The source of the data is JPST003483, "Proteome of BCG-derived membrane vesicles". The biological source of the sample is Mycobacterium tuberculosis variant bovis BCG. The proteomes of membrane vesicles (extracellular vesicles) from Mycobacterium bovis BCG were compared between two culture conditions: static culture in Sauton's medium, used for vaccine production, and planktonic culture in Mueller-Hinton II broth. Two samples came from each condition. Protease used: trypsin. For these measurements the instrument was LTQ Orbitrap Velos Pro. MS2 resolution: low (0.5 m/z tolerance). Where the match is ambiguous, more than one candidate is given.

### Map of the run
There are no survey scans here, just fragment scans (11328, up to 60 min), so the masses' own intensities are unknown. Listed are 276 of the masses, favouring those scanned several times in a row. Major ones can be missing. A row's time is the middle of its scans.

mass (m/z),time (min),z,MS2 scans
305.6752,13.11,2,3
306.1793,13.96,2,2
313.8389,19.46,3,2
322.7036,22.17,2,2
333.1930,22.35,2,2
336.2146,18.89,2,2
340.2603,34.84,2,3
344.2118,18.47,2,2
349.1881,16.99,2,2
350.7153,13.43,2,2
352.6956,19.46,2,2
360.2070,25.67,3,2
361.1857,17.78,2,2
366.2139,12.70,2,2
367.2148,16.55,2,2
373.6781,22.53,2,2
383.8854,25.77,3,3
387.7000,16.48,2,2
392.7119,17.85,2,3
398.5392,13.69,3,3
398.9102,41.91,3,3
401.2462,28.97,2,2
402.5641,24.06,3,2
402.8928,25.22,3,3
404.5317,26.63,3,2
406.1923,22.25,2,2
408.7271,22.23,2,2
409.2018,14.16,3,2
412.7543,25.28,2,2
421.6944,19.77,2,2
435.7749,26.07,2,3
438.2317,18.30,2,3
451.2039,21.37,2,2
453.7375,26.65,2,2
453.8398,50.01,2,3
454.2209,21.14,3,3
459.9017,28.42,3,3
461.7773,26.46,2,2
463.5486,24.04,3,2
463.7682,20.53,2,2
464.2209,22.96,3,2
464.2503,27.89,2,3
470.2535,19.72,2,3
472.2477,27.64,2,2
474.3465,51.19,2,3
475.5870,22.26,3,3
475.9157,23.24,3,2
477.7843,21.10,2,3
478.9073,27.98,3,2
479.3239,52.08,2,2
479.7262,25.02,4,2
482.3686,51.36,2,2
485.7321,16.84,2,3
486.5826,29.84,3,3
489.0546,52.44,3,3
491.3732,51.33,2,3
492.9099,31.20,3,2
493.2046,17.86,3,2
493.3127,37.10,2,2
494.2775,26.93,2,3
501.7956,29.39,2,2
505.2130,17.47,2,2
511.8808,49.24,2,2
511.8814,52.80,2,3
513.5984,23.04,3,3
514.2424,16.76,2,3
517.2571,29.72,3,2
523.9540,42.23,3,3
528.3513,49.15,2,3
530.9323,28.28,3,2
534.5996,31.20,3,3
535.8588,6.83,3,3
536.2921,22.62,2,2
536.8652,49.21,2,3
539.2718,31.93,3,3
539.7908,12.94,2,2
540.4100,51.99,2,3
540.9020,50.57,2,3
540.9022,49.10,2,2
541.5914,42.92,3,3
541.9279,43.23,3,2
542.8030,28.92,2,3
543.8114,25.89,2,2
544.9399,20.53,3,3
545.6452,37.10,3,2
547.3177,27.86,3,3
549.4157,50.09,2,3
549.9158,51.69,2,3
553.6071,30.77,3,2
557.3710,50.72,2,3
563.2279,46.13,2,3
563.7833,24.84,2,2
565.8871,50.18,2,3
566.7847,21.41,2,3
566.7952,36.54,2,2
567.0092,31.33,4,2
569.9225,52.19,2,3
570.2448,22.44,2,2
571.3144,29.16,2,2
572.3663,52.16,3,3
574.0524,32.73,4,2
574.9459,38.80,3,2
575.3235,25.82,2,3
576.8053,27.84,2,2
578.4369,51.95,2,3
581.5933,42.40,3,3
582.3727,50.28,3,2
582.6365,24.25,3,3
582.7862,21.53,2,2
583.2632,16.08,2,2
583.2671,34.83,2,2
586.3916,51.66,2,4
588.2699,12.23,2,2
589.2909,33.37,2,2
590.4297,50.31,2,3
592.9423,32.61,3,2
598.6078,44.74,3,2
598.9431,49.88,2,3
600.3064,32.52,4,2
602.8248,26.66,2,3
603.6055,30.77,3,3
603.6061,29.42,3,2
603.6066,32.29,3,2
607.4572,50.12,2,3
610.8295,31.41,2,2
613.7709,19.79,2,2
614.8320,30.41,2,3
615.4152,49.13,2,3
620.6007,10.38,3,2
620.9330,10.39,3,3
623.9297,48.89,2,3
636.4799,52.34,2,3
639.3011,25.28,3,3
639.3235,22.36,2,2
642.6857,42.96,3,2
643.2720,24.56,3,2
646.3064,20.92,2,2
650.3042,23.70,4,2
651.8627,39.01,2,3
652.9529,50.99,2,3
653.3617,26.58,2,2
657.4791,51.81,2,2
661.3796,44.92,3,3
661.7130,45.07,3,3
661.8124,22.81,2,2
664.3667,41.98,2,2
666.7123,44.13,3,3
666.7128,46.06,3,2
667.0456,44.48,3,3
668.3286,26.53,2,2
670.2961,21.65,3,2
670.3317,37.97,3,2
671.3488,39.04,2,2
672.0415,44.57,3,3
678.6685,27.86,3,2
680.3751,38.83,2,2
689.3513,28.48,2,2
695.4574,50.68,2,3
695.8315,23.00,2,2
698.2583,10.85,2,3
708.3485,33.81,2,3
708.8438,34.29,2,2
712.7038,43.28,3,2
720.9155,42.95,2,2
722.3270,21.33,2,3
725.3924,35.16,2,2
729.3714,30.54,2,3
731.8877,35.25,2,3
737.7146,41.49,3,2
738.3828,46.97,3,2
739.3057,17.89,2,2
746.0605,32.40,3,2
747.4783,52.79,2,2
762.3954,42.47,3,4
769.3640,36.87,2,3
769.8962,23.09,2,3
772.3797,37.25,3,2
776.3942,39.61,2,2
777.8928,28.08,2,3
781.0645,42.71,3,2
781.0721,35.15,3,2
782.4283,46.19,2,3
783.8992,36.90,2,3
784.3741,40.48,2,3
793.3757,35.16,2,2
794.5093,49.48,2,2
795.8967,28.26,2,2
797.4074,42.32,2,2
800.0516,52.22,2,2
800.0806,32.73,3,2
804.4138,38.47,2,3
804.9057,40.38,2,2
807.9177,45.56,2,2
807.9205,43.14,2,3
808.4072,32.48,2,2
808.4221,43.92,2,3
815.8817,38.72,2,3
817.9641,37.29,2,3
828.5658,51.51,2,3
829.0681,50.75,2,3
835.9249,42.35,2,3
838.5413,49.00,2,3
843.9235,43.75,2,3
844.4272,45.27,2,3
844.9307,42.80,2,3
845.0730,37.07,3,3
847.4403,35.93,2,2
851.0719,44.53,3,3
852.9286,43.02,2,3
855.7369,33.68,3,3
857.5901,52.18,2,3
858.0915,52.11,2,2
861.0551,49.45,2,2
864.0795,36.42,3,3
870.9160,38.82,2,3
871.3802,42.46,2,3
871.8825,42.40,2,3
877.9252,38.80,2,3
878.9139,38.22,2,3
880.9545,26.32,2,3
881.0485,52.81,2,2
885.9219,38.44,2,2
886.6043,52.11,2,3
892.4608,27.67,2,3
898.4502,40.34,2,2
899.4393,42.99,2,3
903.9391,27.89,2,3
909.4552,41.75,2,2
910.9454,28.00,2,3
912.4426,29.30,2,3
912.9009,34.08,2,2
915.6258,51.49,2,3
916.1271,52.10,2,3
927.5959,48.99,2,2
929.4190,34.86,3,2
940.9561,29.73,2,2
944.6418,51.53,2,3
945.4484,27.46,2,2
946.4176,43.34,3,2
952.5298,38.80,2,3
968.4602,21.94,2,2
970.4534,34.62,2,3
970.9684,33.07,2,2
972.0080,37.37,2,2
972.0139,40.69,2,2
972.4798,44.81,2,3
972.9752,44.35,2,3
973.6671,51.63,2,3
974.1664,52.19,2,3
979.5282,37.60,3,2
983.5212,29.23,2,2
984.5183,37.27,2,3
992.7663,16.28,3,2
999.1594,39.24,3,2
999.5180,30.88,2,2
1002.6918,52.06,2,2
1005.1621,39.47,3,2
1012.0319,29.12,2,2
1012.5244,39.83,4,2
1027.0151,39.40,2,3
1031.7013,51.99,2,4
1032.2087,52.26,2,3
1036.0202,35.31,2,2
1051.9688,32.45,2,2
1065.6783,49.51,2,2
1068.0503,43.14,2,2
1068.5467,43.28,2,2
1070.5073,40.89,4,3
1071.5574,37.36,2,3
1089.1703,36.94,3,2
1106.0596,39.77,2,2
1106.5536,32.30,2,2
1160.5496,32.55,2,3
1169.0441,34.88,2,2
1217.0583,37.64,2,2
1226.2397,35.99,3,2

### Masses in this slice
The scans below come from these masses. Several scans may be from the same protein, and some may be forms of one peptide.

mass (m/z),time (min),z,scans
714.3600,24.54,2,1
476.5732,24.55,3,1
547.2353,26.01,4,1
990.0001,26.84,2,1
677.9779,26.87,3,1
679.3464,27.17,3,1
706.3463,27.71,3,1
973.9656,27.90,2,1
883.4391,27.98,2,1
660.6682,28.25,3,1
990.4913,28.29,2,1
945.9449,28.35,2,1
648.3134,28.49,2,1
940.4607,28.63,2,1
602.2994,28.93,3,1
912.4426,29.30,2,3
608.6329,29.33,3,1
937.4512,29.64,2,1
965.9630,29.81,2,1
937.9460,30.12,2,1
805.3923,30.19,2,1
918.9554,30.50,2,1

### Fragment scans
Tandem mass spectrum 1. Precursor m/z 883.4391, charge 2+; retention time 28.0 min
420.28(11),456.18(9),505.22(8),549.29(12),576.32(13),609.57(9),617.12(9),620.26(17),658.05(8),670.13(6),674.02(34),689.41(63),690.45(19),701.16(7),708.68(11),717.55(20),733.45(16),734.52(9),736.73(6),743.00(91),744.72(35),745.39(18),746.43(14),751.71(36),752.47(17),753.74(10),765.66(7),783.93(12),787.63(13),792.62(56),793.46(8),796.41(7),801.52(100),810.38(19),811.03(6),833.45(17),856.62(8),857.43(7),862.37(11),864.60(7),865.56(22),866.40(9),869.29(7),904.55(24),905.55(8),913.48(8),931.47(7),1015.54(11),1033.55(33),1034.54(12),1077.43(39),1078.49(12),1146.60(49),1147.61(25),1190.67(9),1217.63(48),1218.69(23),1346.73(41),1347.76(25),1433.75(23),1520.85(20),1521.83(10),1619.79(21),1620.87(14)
Peak annotations: y4 (420.28), y5 (549.29), y6 (620.26), y7 (733.45), y8 (862.37), y11 (1077.43), y12 (1190.67), b4 (505.22), b5 (576.32), b6 (689.41), b7 (746.43), b8 (833.45), b9 (904.55), b10 (1033.55), b11 (1146.60), b12 (1217.63), b12 2+ (609.57), b13 (1346.73), b13 2+ (674.02), b14 (1433.75), b14 2+ (717.55), b15 (1520.85), b16 (1619.79), b10-H2O (1015.54), b6 M+1 (690.45), y7 M+1 (734.52), b9 M+1 (905.55), b10 M+1 (1034.54), y11 M+1 (1078.49), b11 M+1 (1147.61), b12 M+1 (1218.69), b13 M+1 (1347.76), b15 M+1 (1521.83), b16 M+1 (1620.87)
Top candidate: RYANAIGSAELAESSVQ
Assignment confidence: very strong
Next best: none in contention

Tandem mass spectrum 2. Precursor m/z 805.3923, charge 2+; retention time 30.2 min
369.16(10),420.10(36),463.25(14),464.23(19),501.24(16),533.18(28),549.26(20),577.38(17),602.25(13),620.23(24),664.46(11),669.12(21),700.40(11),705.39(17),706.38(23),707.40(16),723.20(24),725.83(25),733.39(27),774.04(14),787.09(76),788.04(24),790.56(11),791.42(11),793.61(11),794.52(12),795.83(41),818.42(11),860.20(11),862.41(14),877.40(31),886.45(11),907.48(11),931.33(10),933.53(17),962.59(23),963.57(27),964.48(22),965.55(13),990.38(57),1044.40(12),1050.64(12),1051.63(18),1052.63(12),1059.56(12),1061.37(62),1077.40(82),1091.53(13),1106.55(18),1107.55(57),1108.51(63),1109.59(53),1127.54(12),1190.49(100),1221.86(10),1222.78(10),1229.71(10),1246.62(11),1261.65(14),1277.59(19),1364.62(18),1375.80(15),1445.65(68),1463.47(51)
Compared with scan 1, the neutral mass is about 156.09 Da lighter. Recurring here: scan 1's y5, y6, y7, y8, y11 and y12. Shifted by that mass: that scan's b6 to 533.18 (b5 here), b10 to 877.40 (b9 here), b11 to 990.38 (b10 here), b12 to 1061.37 (b11 here), b14 to 1277.59 (b13 here).
Peak annotations: y5 (549.26), y6 (620.23), y7 (733.39), y8 (862.41), y11 (1077.40), y12 (1190.49), y13 (1261.65), b5 (533.18), b9 (877.40), b10 (990.38), b11 (1061.37), b13 (1277.59), b14 (1364.62), b15 (1463.47), b9-NH3 (860.20), b11-NH3 (1044.40), b15-H2O (1445.65), y4 or b4 (420.10)
Top candidate: YANAIGSAELAESSVQ
Assignment confidence: very strong
Next best: none in contention

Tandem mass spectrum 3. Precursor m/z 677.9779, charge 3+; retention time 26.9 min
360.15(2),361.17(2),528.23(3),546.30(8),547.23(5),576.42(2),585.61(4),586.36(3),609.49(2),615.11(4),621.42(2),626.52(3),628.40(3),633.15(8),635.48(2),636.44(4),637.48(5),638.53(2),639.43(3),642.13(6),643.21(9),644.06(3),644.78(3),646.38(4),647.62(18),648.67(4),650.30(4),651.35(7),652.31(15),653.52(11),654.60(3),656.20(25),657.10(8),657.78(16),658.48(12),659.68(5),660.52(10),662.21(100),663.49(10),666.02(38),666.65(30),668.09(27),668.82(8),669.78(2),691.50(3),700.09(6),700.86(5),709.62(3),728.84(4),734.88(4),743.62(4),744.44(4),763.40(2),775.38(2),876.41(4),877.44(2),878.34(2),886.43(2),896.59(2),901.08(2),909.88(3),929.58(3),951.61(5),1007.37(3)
Peak annotations: y3 (360.15), y5 (546.30), b5 (576.42), y13-H2O 2+ (663.49)
Top candidate: RYANAIGSAELAESSVQGR plus an iron(III) ion in place of three protons (+52.911 Da), site not determined
Assignment confidence: very weak
Next best: none in contention

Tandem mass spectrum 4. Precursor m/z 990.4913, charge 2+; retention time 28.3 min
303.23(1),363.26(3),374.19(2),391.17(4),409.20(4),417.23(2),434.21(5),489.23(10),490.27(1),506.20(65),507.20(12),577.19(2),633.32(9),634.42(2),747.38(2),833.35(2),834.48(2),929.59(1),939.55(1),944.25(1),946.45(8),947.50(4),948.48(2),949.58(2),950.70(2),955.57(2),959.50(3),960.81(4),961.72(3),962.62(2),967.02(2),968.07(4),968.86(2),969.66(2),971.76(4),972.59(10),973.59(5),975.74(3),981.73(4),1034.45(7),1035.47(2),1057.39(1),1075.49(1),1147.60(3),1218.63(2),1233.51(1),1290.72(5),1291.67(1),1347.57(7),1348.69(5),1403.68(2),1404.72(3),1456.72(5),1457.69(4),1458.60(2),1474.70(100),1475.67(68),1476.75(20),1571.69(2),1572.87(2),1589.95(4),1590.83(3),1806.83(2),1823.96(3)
Peak annotations: y6 (633.32), y8 (833.35), y9 (946.45), y13 (1290.72), y14 (1403.68), y15 (1474.70), y18 (1823.96), b3 (391.17), b4 (506.20), b5 (577.19), b7 (747.38), b10 (1034.45), b11 (1147.60), b12 (1218.63), b13 (1347.57), y15-H2O (1456.72), y16-H2O (1571.69), y18-NH3 (1806.83), b3-NH3 (374.19), b4-NH3 (489.23), a3 (363.26), b4-NH3 M+1 (490.27), b4 M+1 (507.20), y6 M+1 (634.42), y9 M+1 (947.50), b10 M+1 (1035.47), y13 M+1 (1291.67), b13 M+1 (1348.69), y14 M+1 (1404.72), y15 M+1 (1475.67), y16-H2O M+1 (1572.87)
Top candidate: RYAN[Deamidated]AIGSAELAESSVQGR
Assignment confidence: very strong
Next best: none in contention

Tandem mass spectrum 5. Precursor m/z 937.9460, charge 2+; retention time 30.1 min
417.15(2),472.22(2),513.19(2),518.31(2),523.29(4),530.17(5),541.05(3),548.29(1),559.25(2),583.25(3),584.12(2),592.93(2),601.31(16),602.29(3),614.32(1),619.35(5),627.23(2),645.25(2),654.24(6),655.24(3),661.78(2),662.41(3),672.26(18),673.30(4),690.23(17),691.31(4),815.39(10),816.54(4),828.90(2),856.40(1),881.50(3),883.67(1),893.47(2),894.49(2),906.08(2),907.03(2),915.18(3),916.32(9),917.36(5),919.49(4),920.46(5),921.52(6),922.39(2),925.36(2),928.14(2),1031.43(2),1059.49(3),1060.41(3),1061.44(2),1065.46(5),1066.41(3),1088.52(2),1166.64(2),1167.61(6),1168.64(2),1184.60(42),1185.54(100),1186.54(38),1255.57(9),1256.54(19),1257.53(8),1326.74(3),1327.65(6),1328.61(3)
Peak annotations: y7 (815.39), y8 (916.32), y10 (1088.52), y11 (1185.54), y12 (1256.54), y13 (1327.65), y16 2+ (828.90), b6 (619.35), b7 (690.23), b11 (1060.41), y11-H2O (1167.61), b4-H2O (417.15), b5-H2O (530.17), b6-H2O (601.31), b7-H2O (672.26), a7 (662.41), b6-H2O M+1 (602.29), b7 M+1 (691.31), y7 M+1 (816.54), y8 M+1 (917.36), b11 M+1 (1061.44), y11-H2O M+1 (1168.64), y11 M+1 (1186.54), y12 M+1 (1257.53), y13 M+1 (1328.61)
Top candidate: SMSELAAPGN[Deamidated]TPSLDEVR
Assignment confidence: strong
Next best: none in contention

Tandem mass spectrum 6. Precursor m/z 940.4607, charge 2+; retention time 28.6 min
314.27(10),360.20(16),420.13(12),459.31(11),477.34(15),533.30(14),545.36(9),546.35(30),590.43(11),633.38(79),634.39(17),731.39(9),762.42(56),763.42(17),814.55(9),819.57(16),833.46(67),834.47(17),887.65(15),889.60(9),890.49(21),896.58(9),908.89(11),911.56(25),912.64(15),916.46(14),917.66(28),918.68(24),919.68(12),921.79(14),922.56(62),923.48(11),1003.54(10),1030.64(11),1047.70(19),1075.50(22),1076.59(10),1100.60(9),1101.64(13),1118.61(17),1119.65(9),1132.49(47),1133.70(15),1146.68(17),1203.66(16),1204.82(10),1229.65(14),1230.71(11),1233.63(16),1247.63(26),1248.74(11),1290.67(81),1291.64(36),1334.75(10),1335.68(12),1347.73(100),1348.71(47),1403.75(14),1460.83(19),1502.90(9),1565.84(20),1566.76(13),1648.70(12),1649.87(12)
Relative to scan 2, the neutral mass is about 270.14 Da heavier. Recurring here: that scan's b5. Moved by the same mass: scan 2's y8 to 1132.49 (y10 here), y11 to 1347.73 (y13 here), y12 to 1460.83 (y14 here).
Peak annotations: y3 (360.20), y4 (459.31), y5 (546.35), y6 (633.38), y7 (762.42), y8 (833.46), y10 (1132.49), y11 (1203.66), y12 (1290.67), y13 (1347.73), y14 (1460.83), b4 (420.13), b5 (533.30), b6 (590.43), b10 (1047.70), b11 (1118.61), b12 (1247.63), b13 (1334.75), b16 (1648.70), b8-NH3 (731.39), b9-H2O (916.46), b11-H2O (1100.60), b11-NH3 (1101.64), b12-H2O (1229.65), b14-H2O (1403.75), y6 M+1 (634.39), y7 M+1 (763.42), y8 M+1 (834.47), b11 M+1 (1119.65), y11 M+1 (1204.82), b12-H2O M+1 (1230.71), b12 M+1 (1248.74), y12 M+1 (1291.64), y13 M+1 (1348.71), b16 M+1 (1649.87)
Top candidate: YANAIGSAE[Carbamidomethyl]LAESSVQGR
Assignment confidence: moderate
Next best: none in contention

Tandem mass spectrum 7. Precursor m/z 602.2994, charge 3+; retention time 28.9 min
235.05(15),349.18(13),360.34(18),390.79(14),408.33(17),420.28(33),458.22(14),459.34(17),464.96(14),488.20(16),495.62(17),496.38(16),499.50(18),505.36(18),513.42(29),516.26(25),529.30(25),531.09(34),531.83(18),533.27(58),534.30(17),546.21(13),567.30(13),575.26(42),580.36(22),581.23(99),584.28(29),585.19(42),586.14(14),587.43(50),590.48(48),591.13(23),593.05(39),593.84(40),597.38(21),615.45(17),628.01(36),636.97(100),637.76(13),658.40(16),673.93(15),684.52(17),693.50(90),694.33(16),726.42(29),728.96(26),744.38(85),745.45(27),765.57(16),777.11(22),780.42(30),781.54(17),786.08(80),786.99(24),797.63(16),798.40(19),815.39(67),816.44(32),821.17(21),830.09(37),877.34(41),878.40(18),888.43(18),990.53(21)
Compared with scan 2, this peptide measures about 195.11 Da heavier. Shared peaks include scan 2's b5, b9 and b10. Shifted by that mass: that scan's y5 to 744.38 (y7 here), y6 to 815.39 (y8 here).
Peak annotations: y3 (360.34), y4 (459.34), y5 (546.21), y6 (615.45), y7 (744.38), y8 (815.39), y8 2+ (408.33), y9 2+ (464.96), y13 2+ (636.97), y14 2+ (693.50), y15 2+ (728.96), y16 2+ (786.08), b2 (235.05), b3 (349.18), b4 (420.28), b5 (533.27), b6 (590.48), b9 (877.34), b10 (990.53), b11 2+ (531.09), b14 2+ (673.93), y6-H2O (597.38), y7-H2O (726.42), y8-NH3 (798.40), b5-NH3 (516.26), y10 2+ or y5-NH3 (529.30), b5 M+1 (534.30), y7 M+1 (745.45), y8 M+1 (816.44), b9 M+1 (878.40)
Top candidate: YANAIGSAELAES[Dehydrated]SVQGR
Assignment confidence: moderate
Next best: YANAIGSAELAESS[Dehydrated]VQGR [very weak]; YANAIGSAELAE[Dehydrated]SSVQGR [very weak]
Too few site-determining ions to place the modification firmly.

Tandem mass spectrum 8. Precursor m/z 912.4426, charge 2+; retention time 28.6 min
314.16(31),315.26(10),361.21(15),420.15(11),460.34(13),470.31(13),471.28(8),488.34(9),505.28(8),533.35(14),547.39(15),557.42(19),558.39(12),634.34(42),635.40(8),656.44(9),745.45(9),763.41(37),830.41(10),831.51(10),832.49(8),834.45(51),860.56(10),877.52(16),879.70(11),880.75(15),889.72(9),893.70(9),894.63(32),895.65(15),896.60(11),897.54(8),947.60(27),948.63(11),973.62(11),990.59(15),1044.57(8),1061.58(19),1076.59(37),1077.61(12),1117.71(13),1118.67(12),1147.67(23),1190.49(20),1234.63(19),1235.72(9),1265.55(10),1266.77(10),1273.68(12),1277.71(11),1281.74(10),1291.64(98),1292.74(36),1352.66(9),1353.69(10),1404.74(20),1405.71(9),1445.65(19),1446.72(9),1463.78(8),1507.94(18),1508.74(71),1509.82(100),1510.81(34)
Relative to scan 2, the neutral mass is about 214.10 Da heavier. The peaks in common include scan 2's b5, b9, b10, b11, b13 and b15. Moved by the same mass: scan 2's y5 to 763.41 (y7 here), y6 to 834.45 (y8 here), y7 to 947.60 (y9 here), y8 to 1076.59 (y10 here), y11 to 1291.64 (y13 here).
Peak annotations: y3 (361.21), y4 (460.34), y5 (547.39), y6 (634.34), y7 (763.41), y8 (834.45), y9 (947.60), y10 (1076.59), y11 (1147.67), y12 (1234.63), y13 (1291.64), y14 (1404.74), b4 (420.15), b5 (533.35), b9 (877.52), b10 (990.59), b11 (1061.58), b12 (1190.49), b13 (1277.71), b15 (1463.78), y7-H2O (745.45), y13-H2O (1273.68), b11-NH3 (1044.57), b15-H2O (1445.65), a5 (505.28), y6 M+1 (635.40), y9 M+1 (948.63), y10 M+1 (1077.61), y12 M+1 (1235.72), y13 M+1 (1292.74), y14 M+1 (1405.71)
Top candidate: YANAIGSAELAESSVQ[Deamidated]GR
Assignment confidence: strong
Next best: none in contention

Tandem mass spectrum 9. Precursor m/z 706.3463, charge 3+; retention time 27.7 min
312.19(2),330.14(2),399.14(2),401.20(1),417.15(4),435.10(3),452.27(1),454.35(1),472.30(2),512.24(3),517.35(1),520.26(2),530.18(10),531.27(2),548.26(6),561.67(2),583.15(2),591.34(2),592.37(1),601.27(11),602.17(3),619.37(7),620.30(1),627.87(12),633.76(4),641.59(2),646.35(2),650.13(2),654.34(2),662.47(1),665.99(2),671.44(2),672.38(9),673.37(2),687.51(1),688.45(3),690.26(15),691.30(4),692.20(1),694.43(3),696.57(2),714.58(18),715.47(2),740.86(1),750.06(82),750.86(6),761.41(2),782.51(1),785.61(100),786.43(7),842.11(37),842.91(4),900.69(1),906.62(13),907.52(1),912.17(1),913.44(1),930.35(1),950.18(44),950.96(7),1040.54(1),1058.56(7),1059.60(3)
Compared with scan 5, the neutral mass is about 242.14 Da heavier. Recurring here: scan 5's b6 and b7. Shifted by that mass, divided by the ion's charge: scan 5's y16 2+ to 950.18 (y18 2+ here).
Peak annotations: y5 (646.35), y9 (1058.56), y12 2+ (665.99), y13 2+ (714.58), y14 2+ (750.06), y15 2+ (785.61), y16 2+ (842.11), y17 2+ (906.62), y18 2+ (950.18), b4 (435.10), b5 (548.26), b6 (619.37), b7 (690.26), y18-H2O 3+ (627.87), b4-H2O (417.15), b6-H2O (601.27), b7-H2O (672.38), a5 (520.26), b6-H2O M+1 (602.17), b6 M+1 (620.30), b7-H2O M+1 (673.37), b7 M+1 (691.30)
Top candidate: SMSELAAPGNTPSLDEVRDK
Assignment confidence: very strong
Next best: none in contention

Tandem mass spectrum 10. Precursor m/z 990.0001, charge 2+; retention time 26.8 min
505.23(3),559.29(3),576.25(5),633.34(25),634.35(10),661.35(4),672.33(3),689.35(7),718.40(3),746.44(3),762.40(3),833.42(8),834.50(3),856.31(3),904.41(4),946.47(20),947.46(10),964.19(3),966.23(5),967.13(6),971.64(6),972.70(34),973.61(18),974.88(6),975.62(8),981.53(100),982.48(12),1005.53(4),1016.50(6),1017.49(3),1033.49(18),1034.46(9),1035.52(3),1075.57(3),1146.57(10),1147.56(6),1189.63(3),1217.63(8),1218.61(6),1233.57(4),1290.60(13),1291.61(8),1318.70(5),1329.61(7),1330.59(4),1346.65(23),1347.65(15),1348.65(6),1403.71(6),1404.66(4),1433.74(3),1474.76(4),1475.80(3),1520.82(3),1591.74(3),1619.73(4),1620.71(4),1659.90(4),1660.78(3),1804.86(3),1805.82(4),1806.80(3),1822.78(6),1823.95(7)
Against scan 4, the neutral mass is about 0.98 Da lighter. Shared peaks include scan 4's y6, y9, y13, y14 and y15.
Peak annotations: y6 (633.34), y7 (762.40), y9 (946.47), y10 (1075.57), y12 (1233.57), y13 (1290.60), y14 (1403.71), y15 (1474.76), y17 (1659.90), y18 (1822.78), b4 (505.23), b5 (576.25), b6 (689.35), b7 (746.44), b9 (904.41), b10 (1033.49), b12 (1217.63), b13 (1346.65), b14 (1433.74), b15 (1520.82), b16 (1619.73), y18-NH3 (1805.82), b5-NH3 (559.29), b6-NH3 (672.33), b10-NH3 (1016.50), b13-NH3 (1329.61), a6 (661.35), a7 (718.40), a10 (1005.53), a12 (1189.63), a13 (1318.70), a16 (1591.74), y11 or b11 (1146.57), y6 M+1 (634.35), y9 M+1 (947.46), b10-NH3 M+1 (1017.49), b10 M+1 (1034.46), b12 M+1 (1218.61), y13 M+1 (1291.61), b13-NH3 M+1 (1330.59), b13 M+1 (1347.65), y14 M+1 (1404.66), y15 M+1 (1475.80), b16 M+1 (1620.71), y17 M+1 (1660.78), y18-NH3 M+1 (1806.80), y18 M+1 (1823.95)
Top candidate: RYANAIGSAELAESSVQGR
Assignment confidence: very strong
Next best: none in contention

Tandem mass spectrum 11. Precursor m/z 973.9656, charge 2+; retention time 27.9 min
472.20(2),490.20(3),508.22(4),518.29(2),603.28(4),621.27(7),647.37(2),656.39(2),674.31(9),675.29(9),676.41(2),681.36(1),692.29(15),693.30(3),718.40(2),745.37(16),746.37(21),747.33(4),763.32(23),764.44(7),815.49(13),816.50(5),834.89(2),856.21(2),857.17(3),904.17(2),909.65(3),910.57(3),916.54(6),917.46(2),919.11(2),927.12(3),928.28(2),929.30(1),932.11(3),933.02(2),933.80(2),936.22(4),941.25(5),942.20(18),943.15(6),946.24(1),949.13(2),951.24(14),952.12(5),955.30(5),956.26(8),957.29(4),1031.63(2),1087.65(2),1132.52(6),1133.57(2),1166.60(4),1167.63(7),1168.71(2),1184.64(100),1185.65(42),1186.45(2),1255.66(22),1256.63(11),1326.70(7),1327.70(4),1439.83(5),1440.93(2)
Peak annotations: y4 (518.29), y6 (718.40), y7 (815.49), y8 (916.54), y11 (1184.64), y12 (1255.66), y13 (1326.70), y14 (1439.83), b4 (508.22), b5 (621.27), b6 (692.29), b7 (763.32), b9 (917.46), b11 (1132.52), y11-H2O (1166.60), y11-NH3 (1167.63), b4-H2O (490.20), b5-H2O (603.28), b6-H2O (674.31), b7-H2O (745.37), b7-NH3 (746.37), b6 M+1 (693.30), b7-NH3 M+1 (747.33), b7 M+1 (764.44), y7 M+1 (816.50), b11 M+1 (1133.57), y11-NH3 M+1 (1168.71), y11 M+1 (1185.65), y12 M+1 (1256.63), y13 M+1 (1327.70), y14 M+1 (1440.93)
Top candidate: [Carbamidomethyl]-SM[Oxidation]SELAAPGNTPSLDEVR
Assignment confidence: weak
Next best: SM[Oxidation]SE[Carbamidomethyl]LAAPGNTPSLDEVR [very weak]
Too few site-determining ions to place the modification firmly.

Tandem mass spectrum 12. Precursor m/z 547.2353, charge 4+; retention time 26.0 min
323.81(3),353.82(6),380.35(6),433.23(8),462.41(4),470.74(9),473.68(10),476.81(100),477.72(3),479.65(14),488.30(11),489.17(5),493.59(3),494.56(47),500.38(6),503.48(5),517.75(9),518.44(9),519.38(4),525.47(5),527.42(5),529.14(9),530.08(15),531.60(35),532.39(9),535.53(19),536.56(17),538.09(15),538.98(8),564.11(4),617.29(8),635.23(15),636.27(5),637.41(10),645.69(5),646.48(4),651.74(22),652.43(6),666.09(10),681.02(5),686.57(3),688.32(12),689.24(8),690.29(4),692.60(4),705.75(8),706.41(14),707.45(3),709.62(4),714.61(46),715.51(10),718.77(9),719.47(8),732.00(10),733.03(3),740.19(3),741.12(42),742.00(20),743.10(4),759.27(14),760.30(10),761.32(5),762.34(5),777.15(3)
Relative to scan 9, this peptide measures about 68.90 Da heavier. Recurring here: that scan's y12 2+ and y13 2+. Moved by the same mass: scan 9's b5 to 617.29, b6 to 688.32, b7 to 759.27.
Peak annotations: y9 2+ (530.08), y11 2+ (637.41), y12 2+ (666.09), y13 2+ (714.61), y13 3+ (476.81), y18 3+ (651.74), b5 (617.29), b6 (688.32), b7 (759.27), y14-H2O 2+ or b7-H2O (741.12)
Top candidate: SM[Oxidation]SELAAPGNTPSLDEVRDK with an iron(III) ion in place of three protons (+52.911 Da); the site is not settled
Assignment confidence: strong
Next best: none in contention

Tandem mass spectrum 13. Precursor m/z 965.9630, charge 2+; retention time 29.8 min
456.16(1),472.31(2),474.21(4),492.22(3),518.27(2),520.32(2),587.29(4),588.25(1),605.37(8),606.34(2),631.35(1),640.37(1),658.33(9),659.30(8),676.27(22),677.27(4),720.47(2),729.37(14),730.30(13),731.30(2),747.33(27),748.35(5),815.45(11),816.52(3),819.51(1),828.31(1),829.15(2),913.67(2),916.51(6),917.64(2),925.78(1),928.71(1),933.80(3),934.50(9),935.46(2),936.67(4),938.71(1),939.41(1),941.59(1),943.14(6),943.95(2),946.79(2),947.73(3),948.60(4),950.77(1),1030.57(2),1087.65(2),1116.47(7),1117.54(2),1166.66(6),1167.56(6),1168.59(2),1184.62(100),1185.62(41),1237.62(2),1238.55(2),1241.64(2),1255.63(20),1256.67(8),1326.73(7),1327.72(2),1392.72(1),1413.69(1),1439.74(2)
Relative to scan 5, the neutral mass is about 56.03 Da heavier. Shared peaks include scan 5's y7 and y8. Moved by the same mass: scan 5's b11 to 1116.47.
Peak annotations: y7 (815.45), y8 (916.51), y9 (1030.57), y11 (1184.62), y12 (1255.63), y13 (1326.73), b4 (492.22), b5 (605.37), b6 (676.27), b7 (747.33), b11 (1116.47), b14 (1413.69), y11-H2O (1166.66), y11-NH3 (1167.56), b4-H2O (474.21), b5-H2O (587.29), b6-H2O (658.33), b7-H2O (729.37), b5-H2O M+1 (588.25), b5 M+1 (606.34), b6 M+1 (677.27), b7 M+1 (748.35), y8 M+1 (917.64), b11 M+1 (1117.54), y11-NH3 M+1 (1168.59), y11 M+1 (1185.62), y12 M+1 (1256.67), y13 M+1 (1327.72)
Top candidate: [Carbamidomethyl]-SMSELAAPGNTPSLDEVR
Assignment confidence: weak
Next best: SMSE[Carbamidomethyl]LAAPGNTPSLDEVR [very weak]
Too few site-determining ions to place the modification firmly.

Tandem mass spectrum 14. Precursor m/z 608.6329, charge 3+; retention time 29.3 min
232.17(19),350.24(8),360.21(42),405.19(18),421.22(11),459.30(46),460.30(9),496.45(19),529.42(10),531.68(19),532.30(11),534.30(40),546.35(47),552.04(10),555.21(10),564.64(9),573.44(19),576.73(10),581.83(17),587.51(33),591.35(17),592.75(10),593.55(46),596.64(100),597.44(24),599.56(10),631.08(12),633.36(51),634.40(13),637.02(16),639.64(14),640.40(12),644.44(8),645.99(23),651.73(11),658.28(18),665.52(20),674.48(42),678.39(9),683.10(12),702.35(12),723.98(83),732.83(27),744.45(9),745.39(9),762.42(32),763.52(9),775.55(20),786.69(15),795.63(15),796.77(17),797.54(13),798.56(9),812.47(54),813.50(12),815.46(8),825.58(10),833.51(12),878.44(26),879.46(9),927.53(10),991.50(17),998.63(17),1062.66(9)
Relative to scan 4, the neutral mass is about 156.09 Da lighter. Shared peaks include scan 4's y6 and y8. Shifted by that mass: scan 4's b4 to 350.24 (b3 here), b5 to 421.22 (b4 here), b7 to 591.35 (b6 here), b10 to 878.44 (b9 here), b11 to 991.50 (b10 here).
Peak annotations: y2 (232.17), y3 (360.21), y4 (459.30), y5 (546.35), y6 (633.36), y7 (762.42), y8 (833.51), y13 2+ (645.99), y14 2+ (702.35), y16 2+ (795.63), b3 (350.24), b4 (421.22), b5 (534.30), b6 (591.35), b7 (678.39), b9 (878.44), b10 (991.50), b10 2+ (496.45), b12 2+ (596.64), b15 2+ (732.83), b17 2+ (825.58), y7-NH3 (745.39), y8-H2O (815.46), b12-H2O 2+ (587.51), b14-H2O 2+ (674.48), b15-H2O 2+ (723.98), y4 M+1 (460.30), y6 M+1 (634.40), y7 M+1 (763.52), b9 M+1 (879.46)
Top candidate: YAN[Deamidated]AIGSAELAESSVQGR
Assignment confidence: strong
Next best: none in contention

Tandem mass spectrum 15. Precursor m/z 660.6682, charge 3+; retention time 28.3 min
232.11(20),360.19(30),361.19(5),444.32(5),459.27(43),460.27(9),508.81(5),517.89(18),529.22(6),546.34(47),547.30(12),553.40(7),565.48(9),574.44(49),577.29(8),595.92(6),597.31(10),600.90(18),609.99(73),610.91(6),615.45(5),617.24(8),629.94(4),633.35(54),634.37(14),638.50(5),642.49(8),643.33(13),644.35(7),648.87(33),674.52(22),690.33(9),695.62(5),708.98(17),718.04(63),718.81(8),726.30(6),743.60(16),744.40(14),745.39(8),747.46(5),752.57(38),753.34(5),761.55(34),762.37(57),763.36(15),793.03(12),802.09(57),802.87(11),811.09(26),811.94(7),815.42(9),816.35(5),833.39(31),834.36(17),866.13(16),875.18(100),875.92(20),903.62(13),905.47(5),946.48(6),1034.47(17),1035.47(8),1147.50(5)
The same neutral mass as scan 4, in a different charge state and at about the same time. Recurring here: scan 4's b5, b7, b10, b11, y6, y8 and y9.
Peak annotations: y2 (232.11), y3 (360.19), y4 (459.27), y5 (546.34), y6 (633.35), y7 (762.37), y8 (833.39), y9 (946.48), y12 2+ (617.24), b5 (577.29), b6 (690.33), b7 (747.46), b9 (905.47), b10 (1034.47), b10 2+ (517.89), b11 (1147.50), b11 2+ (574.44), b12 2+ (609.99), b13 2+ (674.52), b14 2+ (718.04), b15 2+ (761.55), b16 2+ (811.09), b17 2+ (875.18), y8-H2O (815.42), b9-H2O 2+ (444.32), b10-H2O 2+ (508.81), b12-H2O 2+ (600.90), b14-H2O 2+ (708.98), b15-H2O 2+ (752.57), b16-H2O 2+ (802.09), b17-H2O 2+ (866.13), b11-H2O 2+ or y11-NH3 2+ (565.48), b18 2+ or y18-H2O 2+ (903.62), y3 M+1 (361.19), y4 M+1 (460.27), y5 M+1 (547.30), y6 M+1 (634.37), y7 M+1 (763.36), b10 M+1 (1035.47)
Top candidate: RYAN[Deamidated]AIGSAELAESSVQGR
Assignment confidence: strong
Next best: none in contention

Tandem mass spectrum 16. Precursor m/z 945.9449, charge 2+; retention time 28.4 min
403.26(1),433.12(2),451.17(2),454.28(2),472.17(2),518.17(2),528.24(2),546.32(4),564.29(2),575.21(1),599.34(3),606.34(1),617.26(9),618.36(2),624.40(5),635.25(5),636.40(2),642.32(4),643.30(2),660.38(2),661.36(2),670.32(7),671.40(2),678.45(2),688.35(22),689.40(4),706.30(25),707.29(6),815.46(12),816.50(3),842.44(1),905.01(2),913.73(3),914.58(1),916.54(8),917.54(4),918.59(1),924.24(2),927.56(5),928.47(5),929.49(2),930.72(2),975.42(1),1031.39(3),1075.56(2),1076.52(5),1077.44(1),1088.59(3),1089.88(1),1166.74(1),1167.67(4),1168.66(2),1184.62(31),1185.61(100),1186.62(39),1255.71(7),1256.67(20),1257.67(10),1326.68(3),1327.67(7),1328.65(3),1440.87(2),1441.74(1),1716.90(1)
Compared with scan 5, this peptide measures about 16.00 Da heavier. Shared peaks include that scan's y7, y8, y10, y11, y12 and y13. Shifted by that mass: scan 5's b6 to 635.25, b7 to 706.30, b11 to 1076.52.
Peak annotations: y3 (403.26), y4 (518.17), y7 (815.46), y8 (916.54), y9 (1031.39), y10 (1088.59), y11 (1185.61), y12 (1256.67), y13 (1327.67), y14 (1440.87), b4 (451.17), b5 (564.29), b6 (635.25), b7 (706.30), b10 (975.42), b11 (1076.52), y11-H2O (1167.67), b4-H2O (433.12), b5-H2O (546.32), b6-H2O (617.26), b7-H2O (688.35), b9-H2O (842.44), b6-H2O M+1 (618.36), b6 M+1 (636.40), b7-H2O M+1 (689.40), b7 M+1 (707.29), y7 M+1 (816.50), y8 M+1 (917.54), b11 M+1 (1077.44), y11 M+1 (1186.62), y12 M+1 (1257.67), y13 M+1 (1328.65), y14 M+1 (1441.74)
Top candidate: SM[Oxidation]SELAAPGN[Deamidated]TPSLDEVR
Assignment confidence: very strong
Next best: none in contention

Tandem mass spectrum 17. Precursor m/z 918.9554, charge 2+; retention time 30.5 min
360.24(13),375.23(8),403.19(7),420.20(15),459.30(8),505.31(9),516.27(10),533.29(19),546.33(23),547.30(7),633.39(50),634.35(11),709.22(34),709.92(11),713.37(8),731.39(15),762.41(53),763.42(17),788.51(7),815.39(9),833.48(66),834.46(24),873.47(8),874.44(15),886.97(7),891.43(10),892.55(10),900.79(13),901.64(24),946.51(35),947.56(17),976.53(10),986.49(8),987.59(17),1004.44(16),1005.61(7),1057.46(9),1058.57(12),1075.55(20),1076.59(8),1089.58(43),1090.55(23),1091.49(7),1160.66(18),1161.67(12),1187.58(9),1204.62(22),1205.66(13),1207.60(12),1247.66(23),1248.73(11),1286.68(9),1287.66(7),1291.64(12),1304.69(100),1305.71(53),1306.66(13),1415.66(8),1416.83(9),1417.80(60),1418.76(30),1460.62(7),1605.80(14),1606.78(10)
Relative to scan 14, the neutral mass is about 13.02 Da heavier. The peaks in common include scan 14's y3, y4, y5, y6, y7 and y8. Shifted by that mass, divided by the ion's charge: scan 14's b9 to 891.43, b10 to 1004.44, y14 2+ to 709.22.
Peak annotations: y3 (360.24), y4 (459.30), y5 (546.33), y6 (633.39), y7 (762.41), y8 (833.48), y9 (946.51), y10 (1089.58), y11 (1160.66), y12 (1247.66), y13 (1304.69), y14 (1417.80), y14 2+ (709.22), b4 (420.20), b5 (533.29), b9 (891.43), b10 (1004.44), b11 (1075.55), b12 (1204.62), b13 (1291.64), b16 (1605.80), y8-H2O (815.39), y13-H2O (1286.68), b4-NH3 (403.19), b5-NH3 (516.27), b8-NH3 (731.39), b9-H2O (873.47), b9-NH3 (874.44), b10-H2O (986.49), b10-NH3 (987.59), b11-NH3 (1058.57), b12-NH3 (1187.58), b15-NH3 (1460.62), a5 (505.31), a10 (976.53), y5 M+1 (547.30), y6 M+1 (634.35), y7 M+1 (763.42), y8 M+1 (834.46), y9 M+1 (947.56), b10 M+1 (1005.61), b11 M+1 (1076.59), y10 M+1 (1090.55), y11 M+1 (1161.67), b12 M+1 (1205.66), y12 M+1 (1248.73), y13 M+1 (1305.71), y14 M+1 (1418.76), b16 M+1 (1606.78)
Top candidate: YANAIGSAE[Methyl]LAESSVQGR
Assignment confidence: strong
Next best: none in contention

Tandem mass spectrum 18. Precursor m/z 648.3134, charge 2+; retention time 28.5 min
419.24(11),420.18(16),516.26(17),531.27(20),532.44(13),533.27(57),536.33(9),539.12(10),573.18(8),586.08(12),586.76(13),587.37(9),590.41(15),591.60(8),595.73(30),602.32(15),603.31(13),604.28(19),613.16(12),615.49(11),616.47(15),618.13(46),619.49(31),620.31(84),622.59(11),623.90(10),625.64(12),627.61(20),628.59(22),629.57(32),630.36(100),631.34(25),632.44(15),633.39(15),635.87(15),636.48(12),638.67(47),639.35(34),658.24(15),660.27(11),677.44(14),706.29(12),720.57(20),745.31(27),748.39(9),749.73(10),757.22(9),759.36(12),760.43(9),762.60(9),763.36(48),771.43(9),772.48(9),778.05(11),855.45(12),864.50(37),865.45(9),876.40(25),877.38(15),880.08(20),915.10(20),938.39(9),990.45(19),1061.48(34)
Against scan 2, this peptide measures about 314.16 Da lighter. Recurring here: that scan's b5 and b10. Moved by the same mass: that scan's y7 to 419.24 (y4 here), y11 to 763.36 (y8 here), y12 to 876.40 (y9 here).
Peak annotations: y4 (419.24), y7 (706.29), y8 (763.36), y9 (876.40), y11 (1061.48), b4 (420.18), b5 (533.27), b8 (748.39), b10 (990.45), y8-H2O (745.31), b5-NH3 (516.26), b7-NH3 (660.27), p-H2O 2+ (639.35)
Top candidate: YANAIGSAELAES
Assignment confidence: very strong
Next best: none in contention

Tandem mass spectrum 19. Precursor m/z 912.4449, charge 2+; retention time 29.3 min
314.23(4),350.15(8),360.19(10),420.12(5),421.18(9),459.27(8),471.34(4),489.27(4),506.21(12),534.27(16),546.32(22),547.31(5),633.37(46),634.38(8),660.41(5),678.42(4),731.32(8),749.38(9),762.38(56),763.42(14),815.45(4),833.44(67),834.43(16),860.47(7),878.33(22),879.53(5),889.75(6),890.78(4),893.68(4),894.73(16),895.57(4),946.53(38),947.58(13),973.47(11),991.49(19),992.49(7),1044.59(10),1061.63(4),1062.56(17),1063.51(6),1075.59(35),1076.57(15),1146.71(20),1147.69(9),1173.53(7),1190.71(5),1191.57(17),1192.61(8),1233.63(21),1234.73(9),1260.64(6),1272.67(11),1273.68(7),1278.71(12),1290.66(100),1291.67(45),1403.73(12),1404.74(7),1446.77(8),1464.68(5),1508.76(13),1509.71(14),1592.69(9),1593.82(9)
Same neutral mass as scan 14, in a different charge state and at about the same time. Shared peaks include scan 14's b9, b10, y3, y4, y5, y6, y7 and y8.
Peak annotations: y3 (360.19), y4 (459.27), y5 (546.32), y6 (633.37), y7 (762.38), y8 (833.44), y9 (946.53), y10 (1075.59), y11 (1146.71), y12 (1233.63), y13 (1290.66), y14 (1403.73), b3 (350.15), b4 (421.18), b5 (534.27), b7 (678.42), b8 (749.38), b9 (878.33), b10 (991.49), b11 (1062.56), b12 (1191.57), b13 (1278.71), b15 (1464.68), b16 (1592.69), y8-H2O (815.45), y13-H2O (1272.67), b7-H2O (660.41), b8-H2O (731.32), b9-H2O (860.47), b10-H2O (973.47), b11-H2O (1044.59), b12-H2O (1173.53), b13-H2O (1260.64), b15-H2O (1446.77), a5 (506.21), y5 M+1 (547.31), y6 M+1 (634.38), y7 M+1 (763.42), y8 M+1 (834.43), y9 M+1 (947.58), b10 M+1 (992.49), b11 M+1 (1063.51), y10 M+1 (1076.57), y11 M+1 (1147.69), b12 M+1 (1192.61), y12 M+1 (1234.73), y13 M+1 (1291.67), y14 M+1 (1404.74), b16 M+1 (1593.82)
Top candidate: YAN[Deamidated]AIGSAELAESSVQGR
Assignment confidence: strong
Next best: none in contention

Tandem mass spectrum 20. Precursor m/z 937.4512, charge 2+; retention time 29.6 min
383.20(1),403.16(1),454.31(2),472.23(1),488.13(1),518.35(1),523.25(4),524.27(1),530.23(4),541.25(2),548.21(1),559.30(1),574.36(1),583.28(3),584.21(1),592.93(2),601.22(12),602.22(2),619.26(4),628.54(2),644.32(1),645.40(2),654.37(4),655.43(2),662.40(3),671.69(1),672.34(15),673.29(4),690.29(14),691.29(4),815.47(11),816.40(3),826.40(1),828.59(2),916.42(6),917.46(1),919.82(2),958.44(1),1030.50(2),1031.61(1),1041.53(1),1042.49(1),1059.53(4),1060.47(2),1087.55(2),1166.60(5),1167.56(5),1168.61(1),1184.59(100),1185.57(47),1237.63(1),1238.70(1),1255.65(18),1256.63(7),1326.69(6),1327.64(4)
Relative to scan 5, the neutral mass is about 0.99 Da lighter. Recurring here: that scan's b6, b7, y7, y8 and y16 2+.
Peak annotations: y7 (815.47), y8 (916.42), y10 (1087.55), y11 (1184.59), y11 2+ (592.93), y12 (1255.65), y13 (1326.69), y16 2+ (828.59), b6 (619.26), b7 (690.29), b10 (958.44), b11 (1059.53), y11-H2O (1166.60), y11-NH3 (1167.56), b5-H2O (530.23), b6-H2O (601.22), b7-H2O (672.34), a7 (662.40), b7 M+1 (691.29), y8 M+1 (917.46), b11 M+1 (1060.47), y11-NH3 M+1 (1168.61), y11 M+1 (1185.57), y12 M+1 (1256.63), y13 M+1 (1327.64)
Top candidate: SMSELAAPGNTPSLDEVR
Assignment confidence: very strong
Next best: none in contention

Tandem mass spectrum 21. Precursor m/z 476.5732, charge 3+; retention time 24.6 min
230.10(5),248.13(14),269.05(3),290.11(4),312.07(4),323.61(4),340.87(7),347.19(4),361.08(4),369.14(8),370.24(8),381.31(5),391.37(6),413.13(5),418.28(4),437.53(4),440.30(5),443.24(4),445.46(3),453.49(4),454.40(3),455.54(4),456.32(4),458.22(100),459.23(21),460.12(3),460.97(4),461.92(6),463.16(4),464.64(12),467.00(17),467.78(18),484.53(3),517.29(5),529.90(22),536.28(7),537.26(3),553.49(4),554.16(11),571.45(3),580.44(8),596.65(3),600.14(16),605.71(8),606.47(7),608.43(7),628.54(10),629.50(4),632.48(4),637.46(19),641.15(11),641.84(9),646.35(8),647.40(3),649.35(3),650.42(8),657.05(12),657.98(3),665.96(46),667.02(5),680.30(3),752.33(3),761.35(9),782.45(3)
Compared with scan 12, the neutral mass is about 758.21 Da lighter. Shared peaks include that scan's y9 2+, y11 2+ and y12 2+.
Peak annotations: y3 (418.28), y4 (517.29), y5 (646.35), y6 (761.35), y9 2+ (529.90), y10 2+ (580.44), y11 2+ (637.46), y12 2+ (665.96), b3 (269.05), b4 (370.24), b5 (467.00), b6 (554.16), b8 (782.45), b12 2+ (641.15), y12-H2O 2+ (657.05), y5 M+1 (647.40)
Top candidate: PGNTPSLDEVRDK
Assignment confidence: very strong
Next best: none in contention

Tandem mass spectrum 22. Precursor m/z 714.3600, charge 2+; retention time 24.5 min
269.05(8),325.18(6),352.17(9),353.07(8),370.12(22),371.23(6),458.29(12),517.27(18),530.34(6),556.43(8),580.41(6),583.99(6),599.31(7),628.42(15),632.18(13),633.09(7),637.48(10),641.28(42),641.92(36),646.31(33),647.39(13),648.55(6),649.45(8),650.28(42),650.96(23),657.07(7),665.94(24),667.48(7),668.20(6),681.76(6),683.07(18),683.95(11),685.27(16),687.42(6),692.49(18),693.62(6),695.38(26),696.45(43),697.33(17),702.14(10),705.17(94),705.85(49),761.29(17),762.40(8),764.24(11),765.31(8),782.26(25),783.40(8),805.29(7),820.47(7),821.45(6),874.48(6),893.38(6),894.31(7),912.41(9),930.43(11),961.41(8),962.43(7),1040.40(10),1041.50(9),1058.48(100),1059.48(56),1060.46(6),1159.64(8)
Same neutral mass as scan 21, at another charge and at about the same time. Shared peaks include that scan's b8, b12 2+, y4, y5, y6, y10 2+, y11 2+ and y12 2+.
Peak annotations: y4 (517.27), y5 (646.31), y6 (761.29), y7 (874.48), y8 (961.41), y9 (1058.48), y10 (1159.64), y10 2+ (580.41), y11 2+ (637.48), y12 2+ (665.94), b3 (269.05), b4 (370.12), b8 (782.26), b12 2+ (641.28), b4-H2O (352.17), b7-NH3 (650.28), b8-H2O (764.24), b9-H2O (893.38), b9-NH3 (894.31), y11-H2O 2+ or y5-H2O (628.42), p-H2O 2+ (705.17), b4 M+1 (371.23), y5 M+1 (647.39), y6 M+1 (762.40), b8 M+1 (783.40), y9 M+1 (1059.48)
Top candidate: PGNTPSLDEVRDK
Assignment confidence: very strong
Next best: none in contention

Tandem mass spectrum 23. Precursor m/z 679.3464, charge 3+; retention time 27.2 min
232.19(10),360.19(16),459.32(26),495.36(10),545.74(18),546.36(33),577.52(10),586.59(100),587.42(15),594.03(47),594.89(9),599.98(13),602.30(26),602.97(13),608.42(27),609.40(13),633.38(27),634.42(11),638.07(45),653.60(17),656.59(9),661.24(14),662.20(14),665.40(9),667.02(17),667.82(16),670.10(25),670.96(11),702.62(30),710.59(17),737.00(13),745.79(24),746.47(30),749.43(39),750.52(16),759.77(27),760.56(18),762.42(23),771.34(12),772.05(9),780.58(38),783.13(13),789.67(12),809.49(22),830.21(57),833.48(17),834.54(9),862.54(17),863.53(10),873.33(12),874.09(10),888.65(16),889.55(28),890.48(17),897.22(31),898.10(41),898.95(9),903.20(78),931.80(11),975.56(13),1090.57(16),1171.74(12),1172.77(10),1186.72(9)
Compared with scan 10, the neutral mass is about 57.03 Da heavier. The peaks in common include that scan's y7. Shifted by that mass: that scan's b6 to 746.47, b10 to 1090.57.
Peak annotations: y2 (232.19), y4 (459.32), y5 (546.36), y7 (762.42), y8 (833.48), b6 (746.47), b10 (1090.57), b10 2+ (545.74), b11 2+ (602.30), b12 2+ (638.07), b15 2+ (789.67), b17 2+ (903.20), b18 2+ (931.80), b14-H2O 2+ (737.00), b15-H2O 2+ (780.58), a8 (862.54), y3 or b2-NH3 (360.19), y6 or b5 (633.38), y14 2+ or b13 2+ (702.62), b16-H2O 2+ or y17 2+ (830.21), y8 M+1 (834.54)
Top candidate: [Carbamidomethyl]-RYANAIGSAELAESSVQGR
Assignment confidence: moderate
Next best: none in contention

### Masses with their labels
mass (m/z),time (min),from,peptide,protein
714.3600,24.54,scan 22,PGNTPSLDEVRDK,pspA
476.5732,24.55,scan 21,PGNTPSLDEVRDK,pspA
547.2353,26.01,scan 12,"SM[Oxidation]SELAAPGNTPSLDEVRDK, carrying an iron(III) ion in place of three protons (+52.911 Da) at an undetermined site",pspA
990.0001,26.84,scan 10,RYANAIGSAELAESSVQGR,pspA
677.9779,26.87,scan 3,"RYANAIGSAELAESSVQGR, carrying an iron(III) ion in place of three protons (+52.911 Da) at an undetermined site (only a guess)","pspA, if the peptide is right"
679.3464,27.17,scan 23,[Carbamidomethyl]-RYANAIGSAELAESSVQGR (uncertain),"pspA, if the peptide is right"
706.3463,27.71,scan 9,SMSELAAPGNTPSLDEVRDK,pspA
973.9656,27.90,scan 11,[Carbamidomethyl]-SM[Oxidation]SELAAPGNTPSLDEVR (only a guess),"pspA, if the peptide is right"
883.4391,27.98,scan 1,RYANAIGSAELAESSVQ,pspA
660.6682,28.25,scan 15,RYAN[Deamidated]AIGSAELAESSVQGR,pspA
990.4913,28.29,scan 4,RYAN[Deamidated]AIGSAELAESSVQGR,pspA
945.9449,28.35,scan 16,SM[Oxidation]SELAAPGN[Deamidated]TPSLDEVR,pspA
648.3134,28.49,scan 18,YANAIGSAELAES,pspA
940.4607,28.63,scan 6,YANAIGSAE[Carbamidomethyl]LAESSVQGR (uncertain),"pspA, if the peptide is right"
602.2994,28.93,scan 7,YANAIGSAELAES[Dehydrated]SVQGR (site uncertain),pspA
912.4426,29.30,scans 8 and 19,YANAIGSAELAESSVQ[Deamidated]GR,pspA
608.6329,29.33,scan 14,YAN[Deamidated]AIGSAELAESSVQGR,pspA
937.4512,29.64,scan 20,SMSELAAPGNTPSLDEVR,pspA
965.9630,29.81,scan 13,[Carbamidomethyl]-SMSELAAPGNTPSLDEVR (uncertain),"pspA, if the peptide is right"
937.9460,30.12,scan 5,SMSELAAPGN[Deamidated]TPSLDEVR,pspA
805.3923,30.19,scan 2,YANAIGSAELAESSVQ,pspA
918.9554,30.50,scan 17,YANAIGSAE[Methyl]LAESSVQGR,pspA

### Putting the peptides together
- Scans 1, 2, 4, 5, 7, 8, 9, 10, 12, 14, 15, 16, 17, 18, 19, 20, 21 and 22: 8 peptides of PspA protein (pspA, P9WHP5). These scans cover residues 173-192 and 196-214 of its 270 residues. Scans 3, 6, 11, 13 and 23 may belong here too.